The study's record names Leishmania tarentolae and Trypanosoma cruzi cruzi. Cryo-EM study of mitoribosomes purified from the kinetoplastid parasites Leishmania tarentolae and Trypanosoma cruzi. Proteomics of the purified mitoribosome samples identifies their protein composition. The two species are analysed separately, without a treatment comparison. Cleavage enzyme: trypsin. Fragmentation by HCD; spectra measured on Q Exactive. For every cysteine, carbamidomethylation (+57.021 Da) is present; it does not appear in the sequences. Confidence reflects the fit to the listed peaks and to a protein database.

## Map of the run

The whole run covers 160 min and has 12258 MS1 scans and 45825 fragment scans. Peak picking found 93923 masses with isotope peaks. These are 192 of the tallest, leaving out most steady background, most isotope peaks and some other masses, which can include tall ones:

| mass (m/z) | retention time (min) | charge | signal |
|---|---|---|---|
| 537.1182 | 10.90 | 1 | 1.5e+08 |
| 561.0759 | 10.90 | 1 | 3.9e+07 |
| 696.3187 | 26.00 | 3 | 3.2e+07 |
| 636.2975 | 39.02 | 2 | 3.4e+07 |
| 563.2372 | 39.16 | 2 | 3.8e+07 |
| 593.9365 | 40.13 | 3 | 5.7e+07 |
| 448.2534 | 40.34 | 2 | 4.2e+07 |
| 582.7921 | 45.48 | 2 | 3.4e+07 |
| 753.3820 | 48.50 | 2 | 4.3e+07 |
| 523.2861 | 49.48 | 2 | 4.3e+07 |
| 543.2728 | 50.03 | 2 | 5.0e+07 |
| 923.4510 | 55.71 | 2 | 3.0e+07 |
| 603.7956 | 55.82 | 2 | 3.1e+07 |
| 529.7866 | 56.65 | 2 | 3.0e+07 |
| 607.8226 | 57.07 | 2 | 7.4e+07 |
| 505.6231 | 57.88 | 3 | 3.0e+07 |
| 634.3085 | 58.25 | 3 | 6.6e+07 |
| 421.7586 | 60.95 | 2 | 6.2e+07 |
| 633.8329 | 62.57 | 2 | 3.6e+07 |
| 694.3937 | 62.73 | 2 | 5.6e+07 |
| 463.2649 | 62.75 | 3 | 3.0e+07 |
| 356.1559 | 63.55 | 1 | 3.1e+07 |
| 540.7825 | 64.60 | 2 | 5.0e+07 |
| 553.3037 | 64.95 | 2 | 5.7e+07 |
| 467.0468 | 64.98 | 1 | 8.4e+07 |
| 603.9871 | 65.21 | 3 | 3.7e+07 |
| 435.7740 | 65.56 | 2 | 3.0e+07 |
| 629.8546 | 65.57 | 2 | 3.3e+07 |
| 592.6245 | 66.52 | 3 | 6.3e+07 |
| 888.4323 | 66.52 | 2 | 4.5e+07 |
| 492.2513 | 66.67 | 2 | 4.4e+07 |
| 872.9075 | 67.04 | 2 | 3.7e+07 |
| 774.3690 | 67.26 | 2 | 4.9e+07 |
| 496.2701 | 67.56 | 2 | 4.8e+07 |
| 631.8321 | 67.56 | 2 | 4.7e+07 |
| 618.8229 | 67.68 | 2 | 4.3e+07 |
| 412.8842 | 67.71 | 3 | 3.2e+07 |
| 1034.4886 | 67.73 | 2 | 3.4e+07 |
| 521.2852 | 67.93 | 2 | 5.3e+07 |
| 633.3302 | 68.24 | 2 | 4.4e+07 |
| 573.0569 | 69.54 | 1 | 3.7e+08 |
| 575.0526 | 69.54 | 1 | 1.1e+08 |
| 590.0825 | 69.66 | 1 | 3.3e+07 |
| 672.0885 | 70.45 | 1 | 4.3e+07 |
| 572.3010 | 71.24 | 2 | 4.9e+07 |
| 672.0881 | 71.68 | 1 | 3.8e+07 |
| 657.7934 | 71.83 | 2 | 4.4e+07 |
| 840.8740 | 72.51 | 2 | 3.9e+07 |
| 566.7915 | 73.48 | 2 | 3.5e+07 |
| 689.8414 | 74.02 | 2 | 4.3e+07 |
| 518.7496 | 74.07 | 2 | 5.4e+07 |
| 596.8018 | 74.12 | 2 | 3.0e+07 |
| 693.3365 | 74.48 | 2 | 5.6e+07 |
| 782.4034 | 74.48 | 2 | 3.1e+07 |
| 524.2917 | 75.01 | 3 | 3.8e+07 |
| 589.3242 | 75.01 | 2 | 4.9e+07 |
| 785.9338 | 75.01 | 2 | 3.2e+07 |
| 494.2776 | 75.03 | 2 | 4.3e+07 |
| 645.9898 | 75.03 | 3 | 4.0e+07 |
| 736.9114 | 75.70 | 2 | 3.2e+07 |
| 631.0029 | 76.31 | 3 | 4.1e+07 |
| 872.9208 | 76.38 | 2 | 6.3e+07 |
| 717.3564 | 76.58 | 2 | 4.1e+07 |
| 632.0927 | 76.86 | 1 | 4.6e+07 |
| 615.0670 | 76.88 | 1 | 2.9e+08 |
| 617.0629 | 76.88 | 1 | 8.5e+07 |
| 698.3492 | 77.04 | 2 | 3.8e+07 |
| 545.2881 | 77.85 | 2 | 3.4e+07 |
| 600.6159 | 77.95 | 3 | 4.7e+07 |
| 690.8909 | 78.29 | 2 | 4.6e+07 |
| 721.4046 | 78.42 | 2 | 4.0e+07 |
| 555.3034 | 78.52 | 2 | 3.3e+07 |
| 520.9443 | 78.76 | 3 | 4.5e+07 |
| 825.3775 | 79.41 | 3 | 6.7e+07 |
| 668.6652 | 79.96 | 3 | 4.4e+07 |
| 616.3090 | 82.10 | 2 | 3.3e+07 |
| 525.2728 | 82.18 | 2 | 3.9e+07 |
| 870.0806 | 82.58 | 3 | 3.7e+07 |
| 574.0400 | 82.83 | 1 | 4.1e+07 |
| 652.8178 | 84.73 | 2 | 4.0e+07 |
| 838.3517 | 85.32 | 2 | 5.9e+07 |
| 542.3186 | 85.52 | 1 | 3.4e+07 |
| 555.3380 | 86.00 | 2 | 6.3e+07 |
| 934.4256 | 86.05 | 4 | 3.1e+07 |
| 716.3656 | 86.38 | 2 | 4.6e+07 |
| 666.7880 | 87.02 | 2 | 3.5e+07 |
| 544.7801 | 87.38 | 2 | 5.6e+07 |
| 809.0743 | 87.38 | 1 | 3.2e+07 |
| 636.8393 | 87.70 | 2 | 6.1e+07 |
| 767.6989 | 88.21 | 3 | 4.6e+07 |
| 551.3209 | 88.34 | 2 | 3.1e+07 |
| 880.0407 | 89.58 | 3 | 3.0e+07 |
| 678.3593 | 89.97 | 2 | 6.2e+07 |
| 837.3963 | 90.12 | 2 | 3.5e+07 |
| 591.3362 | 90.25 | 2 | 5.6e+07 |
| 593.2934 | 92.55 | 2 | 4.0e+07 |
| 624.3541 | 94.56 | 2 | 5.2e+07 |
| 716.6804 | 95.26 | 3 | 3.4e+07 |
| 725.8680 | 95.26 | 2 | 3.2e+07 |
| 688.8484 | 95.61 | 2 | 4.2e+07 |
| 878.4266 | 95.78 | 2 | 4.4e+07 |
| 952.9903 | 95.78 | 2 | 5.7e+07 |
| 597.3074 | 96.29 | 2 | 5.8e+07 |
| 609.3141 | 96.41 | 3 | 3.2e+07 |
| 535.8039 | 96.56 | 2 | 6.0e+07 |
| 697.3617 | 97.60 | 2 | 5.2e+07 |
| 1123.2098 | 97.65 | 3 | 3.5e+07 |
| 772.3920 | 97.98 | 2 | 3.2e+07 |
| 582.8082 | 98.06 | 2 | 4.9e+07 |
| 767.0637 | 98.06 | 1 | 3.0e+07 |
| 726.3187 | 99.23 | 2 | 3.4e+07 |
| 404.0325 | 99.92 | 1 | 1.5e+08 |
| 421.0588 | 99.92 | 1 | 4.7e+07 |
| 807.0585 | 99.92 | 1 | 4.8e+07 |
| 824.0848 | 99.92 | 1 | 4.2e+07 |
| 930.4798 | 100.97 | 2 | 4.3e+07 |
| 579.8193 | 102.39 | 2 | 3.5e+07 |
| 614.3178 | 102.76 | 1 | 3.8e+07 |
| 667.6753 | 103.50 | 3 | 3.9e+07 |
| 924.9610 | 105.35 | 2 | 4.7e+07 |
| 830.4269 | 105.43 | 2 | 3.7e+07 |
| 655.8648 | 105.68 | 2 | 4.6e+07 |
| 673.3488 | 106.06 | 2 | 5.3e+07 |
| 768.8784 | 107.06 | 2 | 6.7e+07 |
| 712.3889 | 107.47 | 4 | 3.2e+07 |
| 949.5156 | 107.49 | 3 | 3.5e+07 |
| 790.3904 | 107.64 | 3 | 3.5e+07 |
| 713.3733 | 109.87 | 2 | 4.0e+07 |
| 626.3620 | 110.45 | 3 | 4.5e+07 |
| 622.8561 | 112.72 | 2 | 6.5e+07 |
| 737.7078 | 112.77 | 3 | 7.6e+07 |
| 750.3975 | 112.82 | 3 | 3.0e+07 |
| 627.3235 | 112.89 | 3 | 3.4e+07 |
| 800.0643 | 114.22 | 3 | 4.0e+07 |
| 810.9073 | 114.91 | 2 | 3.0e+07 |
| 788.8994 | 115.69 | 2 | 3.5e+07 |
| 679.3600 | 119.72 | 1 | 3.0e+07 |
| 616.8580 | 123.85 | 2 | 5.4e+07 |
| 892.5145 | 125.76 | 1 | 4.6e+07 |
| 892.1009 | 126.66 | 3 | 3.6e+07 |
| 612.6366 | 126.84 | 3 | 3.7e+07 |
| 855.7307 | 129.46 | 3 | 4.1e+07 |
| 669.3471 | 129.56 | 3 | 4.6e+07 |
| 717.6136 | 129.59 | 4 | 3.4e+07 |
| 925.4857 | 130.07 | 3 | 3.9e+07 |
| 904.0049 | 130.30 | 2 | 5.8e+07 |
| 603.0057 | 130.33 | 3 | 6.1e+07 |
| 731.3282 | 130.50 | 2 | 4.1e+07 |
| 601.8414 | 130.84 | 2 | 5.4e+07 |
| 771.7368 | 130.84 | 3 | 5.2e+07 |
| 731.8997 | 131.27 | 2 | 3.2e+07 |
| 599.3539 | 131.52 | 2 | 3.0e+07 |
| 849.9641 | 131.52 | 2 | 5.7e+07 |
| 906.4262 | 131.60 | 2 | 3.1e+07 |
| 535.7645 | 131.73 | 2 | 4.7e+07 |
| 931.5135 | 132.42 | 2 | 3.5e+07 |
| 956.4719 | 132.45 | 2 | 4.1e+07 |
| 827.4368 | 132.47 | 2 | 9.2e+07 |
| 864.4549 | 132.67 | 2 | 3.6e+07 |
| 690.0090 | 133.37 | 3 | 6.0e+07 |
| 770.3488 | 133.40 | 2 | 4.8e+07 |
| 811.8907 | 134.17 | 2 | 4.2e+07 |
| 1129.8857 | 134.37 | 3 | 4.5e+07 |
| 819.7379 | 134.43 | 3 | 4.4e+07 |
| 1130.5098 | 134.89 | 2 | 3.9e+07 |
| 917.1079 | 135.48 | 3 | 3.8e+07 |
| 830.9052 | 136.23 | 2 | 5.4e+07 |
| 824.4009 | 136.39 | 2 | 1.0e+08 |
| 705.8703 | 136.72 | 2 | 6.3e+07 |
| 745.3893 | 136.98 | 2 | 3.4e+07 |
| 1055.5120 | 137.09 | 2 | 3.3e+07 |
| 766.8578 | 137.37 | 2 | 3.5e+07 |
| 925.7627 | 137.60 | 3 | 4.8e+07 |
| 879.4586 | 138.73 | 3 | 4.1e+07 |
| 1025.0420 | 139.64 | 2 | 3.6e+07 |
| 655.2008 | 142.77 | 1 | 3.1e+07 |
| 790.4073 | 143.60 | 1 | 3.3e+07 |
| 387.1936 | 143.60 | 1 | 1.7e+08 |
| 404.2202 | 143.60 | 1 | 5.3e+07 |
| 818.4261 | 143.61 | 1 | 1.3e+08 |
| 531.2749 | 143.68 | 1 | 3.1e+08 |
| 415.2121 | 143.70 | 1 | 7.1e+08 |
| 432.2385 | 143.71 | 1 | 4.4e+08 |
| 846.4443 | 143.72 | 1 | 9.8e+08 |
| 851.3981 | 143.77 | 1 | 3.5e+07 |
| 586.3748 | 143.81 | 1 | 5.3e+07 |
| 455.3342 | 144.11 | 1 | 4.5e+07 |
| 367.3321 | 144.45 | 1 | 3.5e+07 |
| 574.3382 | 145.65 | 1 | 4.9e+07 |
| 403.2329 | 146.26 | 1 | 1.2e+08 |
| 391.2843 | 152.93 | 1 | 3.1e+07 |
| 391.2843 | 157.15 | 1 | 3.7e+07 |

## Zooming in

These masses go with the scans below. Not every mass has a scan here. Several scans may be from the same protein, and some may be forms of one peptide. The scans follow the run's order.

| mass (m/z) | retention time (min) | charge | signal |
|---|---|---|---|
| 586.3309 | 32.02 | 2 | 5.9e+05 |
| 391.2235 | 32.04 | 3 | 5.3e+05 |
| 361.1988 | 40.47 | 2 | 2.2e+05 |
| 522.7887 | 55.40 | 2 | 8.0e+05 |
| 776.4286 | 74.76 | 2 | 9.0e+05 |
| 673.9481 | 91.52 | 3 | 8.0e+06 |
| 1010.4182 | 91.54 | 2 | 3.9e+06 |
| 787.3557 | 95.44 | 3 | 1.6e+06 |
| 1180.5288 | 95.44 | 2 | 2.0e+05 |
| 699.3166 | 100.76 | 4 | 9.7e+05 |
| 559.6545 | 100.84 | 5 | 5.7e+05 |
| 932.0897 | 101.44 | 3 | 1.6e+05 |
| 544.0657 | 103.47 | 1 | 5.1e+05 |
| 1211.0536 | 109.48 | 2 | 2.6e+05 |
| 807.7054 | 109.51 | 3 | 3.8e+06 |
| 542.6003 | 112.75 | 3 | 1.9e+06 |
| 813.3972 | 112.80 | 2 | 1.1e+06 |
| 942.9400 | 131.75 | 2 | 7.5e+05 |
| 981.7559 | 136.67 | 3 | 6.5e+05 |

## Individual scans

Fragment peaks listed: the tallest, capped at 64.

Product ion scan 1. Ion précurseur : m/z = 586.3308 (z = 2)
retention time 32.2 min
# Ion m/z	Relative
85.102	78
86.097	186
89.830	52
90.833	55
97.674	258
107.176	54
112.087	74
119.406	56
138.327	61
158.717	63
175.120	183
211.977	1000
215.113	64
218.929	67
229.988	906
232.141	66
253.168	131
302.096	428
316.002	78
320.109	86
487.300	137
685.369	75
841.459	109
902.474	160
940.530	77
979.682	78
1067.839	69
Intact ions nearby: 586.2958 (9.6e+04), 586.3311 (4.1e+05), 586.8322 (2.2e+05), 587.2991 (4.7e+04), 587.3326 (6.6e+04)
Top hit: IRAQSEGVVGR 99%
Source protein: Uncharacterized protein (LtaPh_2824300, A0A640KLN4)
Assignments: L/I immonium at 86.097; R-NH3 immonium at 112.087; y1+ at 175.120; y2-NH3+ at 215.113; y2+ at 232.141; b2-NH3+ at 253.168; y5+ at 487.300; b6+ at 685.369; b8+ at 841.459; y9+ at 902.474; b9+ at 940.530

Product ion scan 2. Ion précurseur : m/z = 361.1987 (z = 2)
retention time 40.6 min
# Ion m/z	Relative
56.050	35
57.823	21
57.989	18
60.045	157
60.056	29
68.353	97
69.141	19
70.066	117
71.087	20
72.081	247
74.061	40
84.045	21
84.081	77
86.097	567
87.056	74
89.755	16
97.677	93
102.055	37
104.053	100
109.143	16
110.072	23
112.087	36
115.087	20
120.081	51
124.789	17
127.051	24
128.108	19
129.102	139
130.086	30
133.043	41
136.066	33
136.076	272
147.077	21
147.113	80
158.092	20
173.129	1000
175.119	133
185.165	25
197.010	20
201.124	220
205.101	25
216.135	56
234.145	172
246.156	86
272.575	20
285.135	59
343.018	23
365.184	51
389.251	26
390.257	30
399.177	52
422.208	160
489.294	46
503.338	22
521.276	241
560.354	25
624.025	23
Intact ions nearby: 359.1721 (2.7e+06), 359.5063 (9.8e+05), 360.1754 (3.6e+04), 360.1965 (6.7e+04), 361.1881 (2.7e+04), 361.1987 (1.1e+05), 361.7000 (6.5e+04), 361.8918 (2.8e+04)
Top hit: SLVGMSK 90%
Source protein: Uncharacterized protein (LtaPh_2824300, A0A640KLN4)
Assignments: a1+ at 60.045; V immonium at 72.081; K-NH3 immonium at 84.081; L/I immonium at 86.097; M immonium at 104.053; y1-H2O+ at 129.102; y1-NH3+ at 130.086; y1+ at 147.113; a2+ at 173.129; b2+ at 201.124; y2-H2O+ at 216.135; y2+ at 234.145; y3+ at 365.184; y4+ at 422.208; y5+ at 521.276

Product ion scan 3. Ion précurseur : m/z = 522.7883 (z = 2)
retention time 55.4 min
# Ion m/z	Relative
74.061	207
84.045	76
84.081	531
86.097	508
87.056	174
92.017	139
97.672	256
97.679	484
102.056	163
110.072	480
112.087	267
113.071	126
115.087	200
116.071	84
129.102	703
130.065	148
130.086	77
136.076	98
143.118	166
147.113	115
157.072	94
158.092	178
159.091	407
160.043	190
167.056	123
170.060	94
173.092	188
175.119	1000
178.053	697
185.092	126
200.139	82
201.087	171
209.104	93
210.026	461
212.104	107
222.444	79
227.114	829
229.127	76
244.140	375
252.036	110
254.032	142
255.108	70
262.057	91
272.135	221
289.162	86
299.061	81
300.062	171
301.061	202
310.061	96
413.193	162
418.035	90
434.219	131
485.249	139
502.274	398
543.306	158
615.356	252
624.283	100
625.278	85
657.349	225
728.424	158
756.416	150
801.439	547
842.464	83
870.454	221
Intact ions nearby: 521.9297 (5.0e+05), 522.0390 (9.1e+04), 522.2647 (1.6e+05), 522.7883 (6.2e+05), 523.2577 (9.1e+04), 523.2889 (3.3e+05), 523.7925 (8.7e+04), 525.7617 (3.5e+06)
Top hit: SRWINVNR 99%
Source protein: Uncharacterized protein (LtaPh_2824300, A0A640KLN4)
Assignments: L/I immonium at 86.097; N immonium at 87.056; R-NH3 immonium at 112.087; y1-NH3+ at 158.092; W immonium at 159.091; y1+ at 175.119; b2-NH3+ at 227.114; b2+ at 244.140; y2-NH3+ at 272.135; y2+ at 289.162; b3-NH3+ at 413.193; y4-NH3+ at 485.249; y4+ at 502.274; b4+ at 543.306; y5+ at 615.356; b5+ at 657.349; a6+ at 728.424; b6+ at 756.416; y6+ at 801.439; a7+ at 842.464; b7+ at 870.454

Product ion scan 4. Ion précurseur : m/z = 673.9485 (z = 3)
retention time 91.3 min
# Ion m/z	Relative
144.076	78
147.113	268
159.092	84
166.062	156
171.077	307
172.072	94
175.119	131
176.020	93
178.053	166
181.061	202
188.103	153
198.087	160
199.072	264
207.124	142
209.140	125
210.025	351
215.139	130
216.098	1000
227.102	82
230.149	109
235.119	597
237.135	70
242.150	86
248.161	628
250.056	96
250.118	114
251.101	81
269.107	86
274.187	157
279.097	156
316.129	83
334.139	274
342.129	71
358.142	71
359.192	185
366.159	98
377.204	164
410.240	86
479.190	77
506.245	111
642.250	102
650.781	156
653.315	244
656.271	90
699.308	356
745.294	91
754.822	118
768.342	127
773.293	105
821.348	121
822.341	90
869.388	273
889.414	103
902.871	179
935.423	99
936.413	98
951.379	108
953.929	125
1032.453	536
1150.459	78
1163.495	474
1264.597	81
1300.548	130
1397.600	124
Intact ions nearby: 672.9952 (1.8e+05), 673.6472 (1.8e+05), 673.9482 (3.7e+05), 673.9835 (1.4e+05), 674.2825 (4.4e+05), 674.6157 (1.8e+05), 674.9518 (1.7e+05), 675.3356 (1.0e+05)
Top hit: TNYDEPHMYTDFEETK 99%
Source protein: Uncharacterized protein (LtaPh_2824300, A0A640KLN4)
Assignments: y1+ at 147.113; a2+ at 188.103; b2-H2O+ at 198.087; b2-NH3+ at 199.072; internal PH-CO at 207.124; b2+ at 216.098; internal EP at 227.102; y2-H2O+ at 230.149; internal PH at 235.119; y2+ at 248.161; internal YD-CO at 251.101; internal HM at 269.107; internal YD at 279.097; internal DEP at 342.129; y3-H2O+ at 359.192; internal PHM at 366.159; y3+ at 377.204; internal DEPH at 479.190; y4+ at 506.245; y10++ at 650.781; y5+ at 653.315; y11++ at 699.308; internal PHMYTD at 745.294; y12-H2O++ at 754.822; y6+ at 768.342; y13++ at 821.348; y7+ at 869.388; y14++ at 902.871; y15-NH3++ at 951.379; y8+ at 1032.453; y9+ at 1163.495; y10+ at 1300.548; y11+ at 1397.600

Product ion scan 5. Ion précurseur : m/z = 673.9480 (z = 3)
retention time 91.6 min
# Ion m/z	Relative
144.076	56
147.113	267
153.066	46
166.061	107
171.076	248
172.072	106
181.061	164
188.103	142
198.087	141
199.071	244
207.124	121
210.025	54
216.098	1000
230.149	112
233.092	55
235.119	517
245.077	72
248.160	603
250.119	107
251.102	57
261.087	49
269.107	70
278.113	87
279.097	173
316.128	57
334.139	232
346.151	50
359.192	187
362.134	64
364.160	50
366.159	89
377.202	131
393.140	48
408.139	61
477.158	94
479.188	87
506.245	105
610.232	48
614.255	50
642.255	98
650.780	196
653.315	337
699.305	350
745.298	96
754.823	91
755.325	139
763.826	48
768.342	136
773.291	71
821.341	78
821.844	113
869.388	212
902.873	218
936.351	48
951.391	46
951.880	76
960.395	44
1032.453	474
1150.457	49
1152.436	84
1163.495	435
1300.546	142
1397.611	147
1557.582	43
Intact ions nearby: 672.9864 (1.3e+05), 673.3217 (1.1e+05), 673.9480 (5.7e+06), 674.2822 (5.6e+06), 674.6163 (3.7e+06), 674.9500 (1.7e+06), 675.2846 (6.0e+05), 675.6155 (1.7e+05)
Same precursor as scan 4 and at about the same time. Recurring here: scan 4's y8+, y9+, y10+, y10++, y11+, y11++, y13++ and y14++.
Top hit: TNYDEPHMYTDFEETK 99%
Source protein: Uncharacterized protein (LtaPh_2824300, A0A640KLN4)
Assignments: y1+ at 147.113; a2+ at 188.103; b2-H2O+ at 198.087; b2-NH3+ at 199.071; internal PH-CO at 207.124; b2+ at 216.098; y2-H2O+ at 230.149; internal PH at 235.119; internal DE at 245.077; y2+ at 248.160; internal NY-CO at 250.119; internal YD-CO at 251.102; internal HM at 269.107; internal NY at 278.113; internal YD at 279.097; internal EPH-H2O at 346.151; y3-H2O+ at 359.192; b3-NH3+ at 362.134; internal EPH at 364.160; internal PHM at 366.159; y3+ at 377.202; internal NYD at 393.140; internal YDE at 408.139; b4-NH3+ at 477.158; internal DEPH at 479.188; y4+ at 506.245; y10++ at 650.780; y5+ at 653.315; y11++ at 699.305; internal PHMYTD at 745.298; y12-H2O++ at 754.823; y12-H2O++ M+1 at 755.325; y12++ at 763.826; y6+ at 768.342; y13++ at 821.341; y13++ M+1 at 821.844; y7+ at 869.388; y14++ at 902.873; y8+ at 1032.453; y9+ at 1163.495; y10+ at 1300.546; y11+ at 1397.611

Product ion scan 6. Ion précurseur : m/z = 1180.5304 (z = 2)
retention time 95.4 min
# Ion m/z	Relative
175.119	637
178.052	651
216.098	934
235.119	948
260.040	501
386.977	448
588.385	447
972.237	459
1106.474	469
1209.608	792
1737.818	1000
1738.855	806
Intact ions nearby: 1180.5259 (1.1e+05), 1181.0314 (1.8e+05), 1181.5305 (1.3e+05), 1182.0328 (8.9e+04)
Against scan 4, the neutral mass is about 340.22 Da heavier. Recurring here: scan 4's b2+. Shifted by that mass: that scan's y2+ to 588.385 (y5+ here), y7+ to 1209.608 (y10+ here), y11+ to 1737.818 (y14+ here).
Top hit: TNYDEPHMYTDFEETKAIR 90%
Source protein: Uncharacterized protein (LtaPh_2824300, A0A640KLN4)
Assignments: y1+ at 175.119; b2+ at 216.098; internal PH at 235.119; y5+ at 588.385; y10+ at 1209.608; y14+ at 1737.818

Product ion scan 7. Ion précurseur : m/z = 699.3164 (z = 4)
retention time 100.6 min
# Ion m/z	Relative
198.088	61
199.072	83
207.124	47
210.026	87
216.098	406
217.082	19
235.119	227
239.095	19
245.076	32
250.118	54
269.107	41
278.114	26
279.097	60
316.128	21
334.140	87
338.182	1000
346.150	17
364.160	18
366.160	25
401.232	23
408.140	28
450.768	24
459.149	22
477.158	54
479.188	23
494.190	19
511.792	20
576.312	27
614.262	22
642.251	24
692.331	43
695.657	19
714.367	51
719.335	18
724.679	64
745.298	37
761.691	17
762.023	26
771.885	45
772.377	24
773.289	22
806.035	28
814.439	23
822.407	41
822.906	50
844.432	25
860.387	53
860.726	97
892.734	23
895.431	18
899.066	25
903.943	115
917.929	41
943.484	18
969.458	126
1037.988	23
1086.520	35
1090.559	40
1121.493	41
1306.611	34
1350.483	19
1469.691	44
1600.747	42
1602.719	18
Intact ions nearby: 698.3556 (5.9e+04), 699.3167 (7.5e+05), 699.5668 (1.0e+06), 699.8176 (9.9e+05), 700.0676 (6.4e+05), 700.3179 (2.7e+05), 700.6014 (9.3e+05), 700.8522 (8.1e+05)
Relative to scan 4, this peptide measures about 774.41 Da heavier. The peaks in common include that scan's b2+. Shifted by that mass, divided by the ion's charge: scan 4's y10++ to 1037.988 (y16++ here), y11++ to 1086.520 (y17++ here).
Top hit: TNYDEPHMYTDFEETKAIRDYR 99%
Source protein: Uncharacterized protein (LtaPh_2824300, A0A640KLN4)
Assignments: b2-H2O+ at 198.088; b2-NH3+ at 199.072; internal PH-CO at 207.124; b2+ at 216.098; internal TD at 217.082; internal PH at 235.119; internal DE at 245.076; internal NY-CO at 250.118; internal HM at 269.107; internal NY at 278.114; internal YD at 279.097; y2+ at 338.182; internal EPH-H2O at 346.150; internal EPH at 364.160; internal PHM at 366.160; internal YDE at 408.140; b4-NH3+ at 477.158; internal DEPH at 479.188; b4+ at 494.190; y8++ at 511.792; y9++ at 576.312; y16+++ at 692.331; y11++ at 714.367; y17+++ at 724.679; internal PHMYTD at 745.298; y12++ at 771.885; y19+++ at 806.035; y13++ at 822.407; y13++ M+1 at 822.906; y20+++ at 860.387; y20+++ M+1 at 860.726; y14-NH3++ at 895.431; y14++ at 903.943; y15++ at 969.458; y16++ at 1037.988; y17++ at 1086.520; b11-NH3+ at 1350.483

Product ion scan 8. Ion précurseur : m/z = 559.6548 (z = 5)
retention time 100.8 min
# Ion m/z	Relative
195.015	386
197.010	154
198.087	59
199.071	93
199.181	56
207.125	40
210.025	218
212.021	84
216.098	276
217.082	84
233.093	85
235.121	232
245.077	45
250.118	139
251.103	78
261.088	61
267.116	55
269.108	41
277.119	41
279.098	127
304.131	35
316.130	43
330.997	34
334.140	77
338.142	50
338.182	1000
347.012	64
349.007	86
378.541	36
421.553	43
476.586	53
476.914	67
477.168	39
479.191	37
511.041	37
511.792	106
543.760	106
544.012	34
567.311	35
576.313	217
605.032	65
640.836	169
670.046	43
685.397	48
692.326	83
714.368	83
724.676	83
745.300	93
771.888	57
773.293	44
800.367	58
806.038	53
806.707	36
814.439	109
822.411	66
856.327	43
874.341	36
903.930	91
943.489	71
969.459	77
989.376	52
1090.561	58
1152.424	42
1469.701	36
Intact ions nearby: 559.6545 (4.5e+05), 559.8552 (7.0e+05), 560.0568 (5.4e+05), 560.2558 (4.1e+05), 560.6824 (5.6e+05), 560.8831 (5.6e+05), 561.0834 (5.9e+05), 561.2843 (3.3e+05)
Same neutral mass as scan 7, in a different charge state and at about the same time. Shared peaks include scan 7's y11++, y12++, y13++, y14++, y15++, y16+++, y17+++ and y19+++.
Top hit: TNYDEPHMYTDFEETKAIRDYR 99%
Source protein: Uncharacterized protein (LtaPh_2824300, A0A640KLN4)
Assignments: b2-H2O+ at 198.087; b2-NH3+ at 199.071; internal PH-CO at 207.125; b2+ at 216.098; internal TD at 217.082; internal PH at 235.121; internal DE at 245.077; internal YD-CO at 251.103; internal HM at 269.108; internal FE at 277.119; internal YD at 279.098; y2+ at 338.182; y11+++ at 476.586; b4-NH3+ at 477.168; internal DEPH at 479.191; y8++ at 511.792; y9-H2O++ at 567.311; y9++ at 576.313; y10++ at 640.836; y16+++ at 692.326; y11++ at 714.368; y17+++ at 724.676; internal PHMYTD at 745.300; y12++ at 771.888; y19+++ at 806.038; y13++ at 822.411; y14++ at 903.930; y15++ at 969.459

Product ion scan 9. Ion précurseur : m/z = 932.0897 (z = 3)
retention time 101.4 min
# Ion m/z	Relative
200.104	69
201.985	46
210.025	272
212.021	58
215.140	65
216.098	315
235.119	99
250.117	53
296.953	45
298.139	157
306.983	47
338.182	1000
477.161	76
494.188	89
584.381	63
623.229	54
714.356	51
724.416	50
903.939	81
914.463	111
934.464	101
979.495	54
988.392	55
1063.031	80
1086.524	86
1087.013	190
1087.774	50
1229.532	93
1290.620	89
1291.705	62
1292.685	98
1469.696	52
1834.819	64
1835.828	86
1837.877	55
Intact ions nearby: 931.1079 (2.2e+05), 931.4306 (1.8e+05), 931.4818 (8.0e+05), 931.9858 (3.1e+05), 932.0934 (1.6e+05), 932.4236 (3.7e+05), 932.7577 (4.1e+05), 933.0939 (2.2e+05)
The same neutral mass as scan 8, at another charge. Shared peaks include scan 8's b2+, y2+ and y14++.
Top hit: TNYDEPHMYTDFEETKAIRDYR 90%
Source protein: Uncharacterized protein (LtaPh_2824300, A0A640KLN4)
Assignments: b2+ at 216.098; internal PH at 235.119; y2+ at 338.182; b4-NH3+ at 477.161; b4+ at 494.188; b5+ at 623.229; y14++ at 903.939; b8+ at 988.392; y17++ at 1086.524

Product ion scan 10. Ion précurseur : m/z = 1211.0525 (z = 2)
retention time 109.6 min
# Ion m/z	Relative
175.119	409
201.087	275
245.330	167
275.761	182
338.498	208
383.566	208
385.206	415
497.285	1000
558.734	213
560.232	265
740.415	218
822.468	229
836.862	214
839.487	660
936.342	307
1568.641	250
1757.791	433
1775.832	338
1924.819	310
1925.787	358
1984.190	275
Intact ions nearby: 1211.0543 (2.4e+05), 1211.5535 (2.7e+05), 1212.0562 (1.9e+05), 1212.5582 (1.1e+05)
Top hit: EALAMMPEGFETCDVSRPPQR 90%
Source protein: Uncharacterized protein (LtaPh_2824300, A0A640KLN4)
Assignments: y1+ at 175.119; b2+ at 201.087; b4+ at 385.206; y4+ at 497.285; internal PEGFE at 560.232; y6+ at 740.415; y7-NH3+ at 822.468; y7+ at 839.487; y15-NH3+ at 1757.791; b17+ at 1924.819

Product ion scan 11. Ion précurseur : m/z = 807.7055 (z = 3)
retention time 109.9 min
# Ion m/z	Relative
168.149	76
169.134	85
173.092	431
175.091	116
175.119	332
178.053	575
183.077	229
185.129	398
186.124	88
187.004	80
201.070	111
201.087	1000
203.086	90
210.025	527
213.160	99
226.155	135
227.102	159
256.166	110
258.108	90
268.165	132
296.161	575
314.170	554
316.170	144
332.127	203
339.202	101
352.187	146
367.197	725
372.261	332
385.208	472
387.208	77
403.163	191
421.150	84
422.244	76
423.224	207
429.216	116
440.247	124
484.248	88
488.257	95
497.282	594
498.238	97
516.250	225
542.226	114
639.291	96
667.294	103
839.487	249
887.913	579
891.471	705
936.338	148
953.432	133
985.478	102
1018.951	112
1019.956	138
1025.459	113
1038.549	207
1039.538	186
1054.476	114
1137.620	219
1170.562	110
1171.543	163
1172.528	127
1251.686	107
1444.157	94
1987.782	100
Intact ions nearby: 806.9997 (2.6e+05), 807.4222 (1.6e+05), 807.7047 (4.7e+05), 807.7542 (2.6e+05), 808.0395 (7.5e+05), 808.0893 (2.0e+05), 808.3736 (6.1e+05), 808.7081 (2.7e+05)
The same neutral mass as scan 10, at another charge and at about the same time. Shared peaks include scan 10's b2+, b4+, y1+, y4+ and y7+.
Top hit: EALAMMPEGFETCDVSRPPQR 90%
Source protein: Uncharacterized protein (LtaPh_2824300, A0A640KLN4)
Assignments: a2+ at 173.092; internal AM-CO at 175.091; y1+ at 175.119; b2-H2O+ at 183.077; internal AL at 185.129; b2+ at 201.087; internal AM at 203.086; internal PE at 227.102; internal ALA at 256.166; b3-H2O+ at 296.161; b3+ at 314.170; internal LAM at 316.170; b4-H2O+ at 367.197; b4+ at 385.208; internal ALAM at 387.208; a5+ at 488.257; y4+ at 497.282; b5-H2O+ at 498.238; b5+ at 516.250; y7+ at 839.487; y15++ at 887.913; y16++ at 953.432; y17++ at 1018.951; y18++ at 1054.476

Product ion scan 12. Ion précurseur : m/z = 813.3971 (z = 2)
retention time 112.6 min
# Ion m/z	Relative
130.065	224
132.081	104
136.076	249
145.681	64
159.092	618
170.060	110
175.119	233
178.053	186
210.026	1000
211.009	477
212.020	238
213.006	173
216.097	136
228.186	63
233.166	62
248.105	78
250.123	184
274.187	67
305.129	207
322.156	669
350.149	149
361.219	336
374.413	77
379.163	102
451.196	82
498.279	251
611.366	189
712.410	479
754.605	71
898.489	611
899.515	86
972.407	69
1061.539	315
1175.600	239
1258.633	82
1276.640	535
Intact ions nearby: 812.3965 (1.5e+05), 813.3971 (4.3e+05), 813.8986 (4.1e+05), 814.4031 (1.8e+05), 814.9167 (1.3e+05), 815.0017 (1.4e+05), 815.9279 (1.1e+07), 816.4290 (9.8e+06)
Top hit: WYTNYWTLHSVR 99%
Source protein: Uncharacterized protein (LtaPh_2824300, A0A640KLN4)
Assignments: Y immonium at 136.076; W immonium at 159.092; y1+ at 175.119; internal TN at 216.097; y2+ at 274.187; a2+ at 322.156; b2+ at 350.149; y3+ at 361.219; internal YTN at 379.163; b3+ at 451.196; y4+ at 498.279; y5+ at 611.366; y6+ at 712.410; y7+ at 898.489; y8+ at 1061.539; y9+ at 1175.600; y10-H2O+ at 1258.633; y10+ at 1276.640

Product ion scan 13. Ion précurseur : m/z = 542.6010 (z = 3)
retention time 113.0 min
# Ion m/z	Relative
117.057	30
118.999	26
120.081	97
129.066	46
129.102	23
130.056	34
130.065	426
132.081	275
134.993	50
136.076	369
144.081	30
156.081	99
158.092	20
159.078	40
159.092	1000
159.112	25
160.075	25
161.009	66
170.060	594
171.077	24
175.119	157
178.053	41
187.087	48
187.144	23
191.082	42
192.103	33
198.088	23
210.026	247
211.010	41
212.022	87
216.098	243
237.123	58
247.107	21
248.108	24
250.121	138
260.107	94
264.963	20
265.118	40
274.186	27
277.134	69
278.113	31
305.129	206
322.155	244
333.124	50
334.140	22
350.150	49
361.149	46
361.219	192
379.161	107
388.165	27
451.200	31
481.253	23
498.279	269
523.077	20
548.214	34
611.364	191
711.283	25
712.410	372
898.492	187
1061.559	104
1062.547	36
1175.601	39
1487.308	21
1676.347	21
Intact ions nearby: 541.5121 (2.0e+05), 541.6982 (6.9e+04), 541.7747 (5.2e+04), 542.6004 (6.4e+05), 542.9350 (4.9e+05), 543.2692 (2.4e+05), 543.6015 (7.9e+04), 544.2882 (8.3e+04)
Same neutral mass as scan 12, at another charge and at about the same time. The peaks in common include that scan's y2+, y3+, y4+, y5+, y6+, y7+, y8+ and y9+.
Top hit: WYTNYWTLHSVR 99%
Source protein: Uncharacterized protein (LtaPh_2824300, A0A640KLN4)
Assignments: Y immonium at 136.076; y1-NH3+ at 158.092; W immonium at 159.092; y1+ at 175.119; internal TN-H2O at 198.088; internal TN at 216.098; internal YT-CO at 237.123; internal YT-H2O at 247.107; internal NY-CO at 250.121; internal YT at 265.118; y2+ at 274.186; internal NY at 278.113; a2+ at 322.155; b2+ at 350.150; internal YTN-H2O at 361.149; y3+ at 361.219; internal YTN at 379.161; b3+ at 451.200; y4-NH3+ at 481.253; y4+ at 498.279; b4-NH3+ at 548.214; y5+ at 611.364; b5-NH3+ at 711.283; y6+ at 712.410; y7+ at 898.492; y8+ at 1061.559; y9+ at 1175.601

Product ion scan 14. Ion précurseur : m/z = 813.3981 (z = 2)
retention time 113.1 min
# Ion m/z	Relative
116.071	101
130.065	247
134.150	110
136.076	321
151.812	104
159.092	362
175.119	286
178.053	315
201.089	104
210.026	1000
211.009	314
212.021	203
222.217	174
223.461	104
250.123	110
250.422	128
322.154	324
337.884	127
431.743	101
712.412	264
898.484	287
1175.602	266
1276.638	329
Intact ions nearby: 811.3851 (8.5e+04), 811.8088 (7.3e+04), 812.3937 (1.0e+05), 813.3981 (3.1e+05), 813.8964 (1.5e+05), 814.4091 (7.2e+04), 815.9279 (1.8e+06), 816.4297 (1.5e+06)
Same neutral mass as scan 13, in a different charge state and at about the same time. Recurring here: scan 13's y1+, y6+, y7+ and y9+.
Top hit: WYTNYWTLHSVR 90%
Source protein: Uncharacterized protein (LtaPh_2824300, A0A640KLN4)
Assignments: Y immonium at 136.076; W immonium at 159.092; y1+ at 175.119; a2+ at 322.154; y6+ at 712.412; y7+ at 898.484; y9+ at 1175.602; y10+ at 1276.638

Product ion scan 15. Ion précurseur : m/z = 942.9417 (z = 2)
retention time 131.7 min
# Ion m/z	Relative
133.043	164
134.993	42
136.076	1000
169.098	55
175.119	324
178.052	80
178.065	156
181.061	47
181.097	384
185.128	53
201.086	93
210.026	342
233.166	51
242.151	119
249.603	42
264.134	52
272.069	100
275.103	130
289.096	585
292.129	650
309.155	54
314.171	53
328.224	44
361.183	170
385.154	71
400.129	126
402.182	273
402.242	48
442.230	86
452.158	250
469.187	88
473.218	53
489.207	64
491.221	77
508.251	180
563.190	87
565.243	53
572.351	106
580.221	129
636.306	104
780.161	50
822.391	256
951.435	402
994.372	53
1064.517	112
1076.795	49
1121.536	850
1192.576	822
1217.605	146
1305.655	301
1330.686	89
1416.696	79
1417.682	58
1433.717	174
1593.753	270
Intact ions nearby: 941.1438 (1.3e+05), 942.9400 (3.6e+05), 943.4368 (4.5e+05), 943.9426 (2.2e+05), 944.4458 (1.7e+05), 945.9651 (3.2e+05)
Top hit: YQCQLAGIEWQFGER 99%
Source protein: Uncharacterized protein (LtaPh_2824300, A0A640KLN4)
Assignments: C(cam) immonium at 133.043; Y immonium at 136.076; y1+ at 175.119; internal LA at 185.128; internal QL at 242.151; a2+ at 264.134; b2-NH3+ at 275.103; internal QC at 289.096; b2+ at 292.129; y3+ at 361.183; internal CQL at 402.182; b3+ at 452.158; internal CQLA at 473.218; y4-NH3+ at 491.221; y4+ at 508.251; b4-NH3+ at 563.190; b4+ at 580.221; y5+ at 636.306; y6+ at 822.391; y7+ at 951.435; y8+ at 1064.517; y9+ at 1121.536; y10+ at 1192.576; y11+ at 1305.655; y12-NH3+ at 1416.696; y12+ at 1433.717; y13+ at 1593.753

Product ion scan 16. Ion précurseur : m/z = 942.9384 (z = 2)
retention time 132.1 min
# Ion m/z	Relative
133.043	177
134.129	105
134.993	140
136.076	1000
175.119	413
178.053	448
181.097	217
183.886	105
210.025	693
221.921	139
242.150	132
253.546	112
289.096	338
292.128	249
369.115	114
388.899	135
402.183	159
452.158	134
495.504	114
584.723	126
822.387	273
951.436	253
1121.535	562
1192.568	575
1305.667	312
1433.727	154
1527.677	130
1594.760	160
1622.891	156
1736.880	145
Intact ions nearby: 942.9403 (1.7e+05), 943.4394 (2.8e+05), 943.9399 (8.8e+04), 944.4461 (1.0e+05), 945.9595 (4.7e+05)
The same precursor as scan 15 and at about the same time. The peaks in common include that scan's b3+, y1+, y6+, y7+, y9+, y10+, y11+ and y12+.
Top hit: YQCQLAGIEWQFGER 99%
Source protein: Uncharacterized protein (LtaPh_2824300, A0A640KLN4)
Assignments: C(cam) immonium at 133.043; Y immonium at 136.076; y1+ at 175.119; internal QL at 242.150; internal QC at 289.096; b2+ at 292.128; internal CQL at 402.183; b3+ at 452.158; y6+ at 822.387; y7+ at 951.436; y9+ at 1121.535; y10+ at 1192.568; y11+ at 1305.667; y12+ at 1433.727

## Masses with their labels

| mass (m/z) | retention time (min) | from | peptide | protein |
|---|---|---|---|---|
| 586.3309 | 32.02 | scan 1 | IRAQSEGVVGR | Uncharacterized protein (A0A640KLN4) |
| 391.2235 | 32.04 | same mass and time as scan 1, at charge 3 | IRAQSEGVVGR | Uncharacterized protein (A0A640KLN4) |
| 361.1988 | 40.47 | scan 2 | SLVGMSK | Uncharacterized protein (A0A640KLN4) |
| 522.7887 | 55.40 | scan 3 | SRWINVNR | Uncharacterized protein (A0A640KLN4) |
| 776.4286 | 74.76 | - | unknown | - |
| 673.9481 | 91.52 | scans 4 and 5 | TNYDEPHMYTDFEETK | Uncharacterized protein (A0A640KLN4) |
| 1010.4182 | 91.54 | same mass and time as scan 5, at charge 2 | TNYDEPHMYTDFEETK | Uncharacterized protein (A0A640KLN4) |
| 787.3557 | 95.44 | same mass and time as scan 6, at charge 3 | TNYDEPHMYTDFEETKAIR | Uncharacterized protein (A0A640KLN4) |
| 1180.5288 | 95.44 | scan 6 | TNYDEPHMYTDFEETKAIR | Uncharacterized protein (A0A640KLN4) |
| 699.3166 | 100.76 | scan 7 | TNYDEPHMYTDFEETKAIRDYR | Uncharacterized protein (A0A640KLN4) |
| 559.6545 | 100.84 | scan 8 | TNYDEPHMYTDFEETKAIRDYR | Uncharacterized protein (A0A640KLN4) |
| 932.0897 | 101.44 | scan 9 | TNYDEPHMYTDFEETKAIRDYR | Uncharacterized protein (A0A640KLN4) |
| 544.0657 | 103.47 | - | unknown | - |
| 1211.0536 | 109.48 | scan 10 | EALAMMPEGFETCDVSRPPQR | Uncharacterized protein (A0A640KLN4) |
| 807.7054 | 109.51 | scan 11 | EALAMMPEGFETCDVSRPPQR | Uncharacterized protein (A0A640KLN4) |
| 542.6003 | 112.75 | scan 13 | WYTNYWTLHSVR | Uncharacterized protein (A0A640KLN4) |
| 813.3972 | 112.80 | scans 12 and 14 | WYTNYWTLHSVR | Uncharacterized protein (A0A640KLN4) |
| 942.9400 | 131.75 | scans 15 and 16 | YQCQLAGIEWQFGER | Uncharacterized protein (A0A640KLN4) |
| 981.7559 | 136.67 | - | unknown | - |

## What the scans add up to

- Scans 1, 2, 3, 4, 5, 6, 7, 8, 9, 10, 11, 12, 13, 14, 15 and 16: 9 peptides of Uncharacterized protein (LtaPh_2824300, A0A640KLN4). These scans cover residues 85-143 and 148-184 of its 244 residues.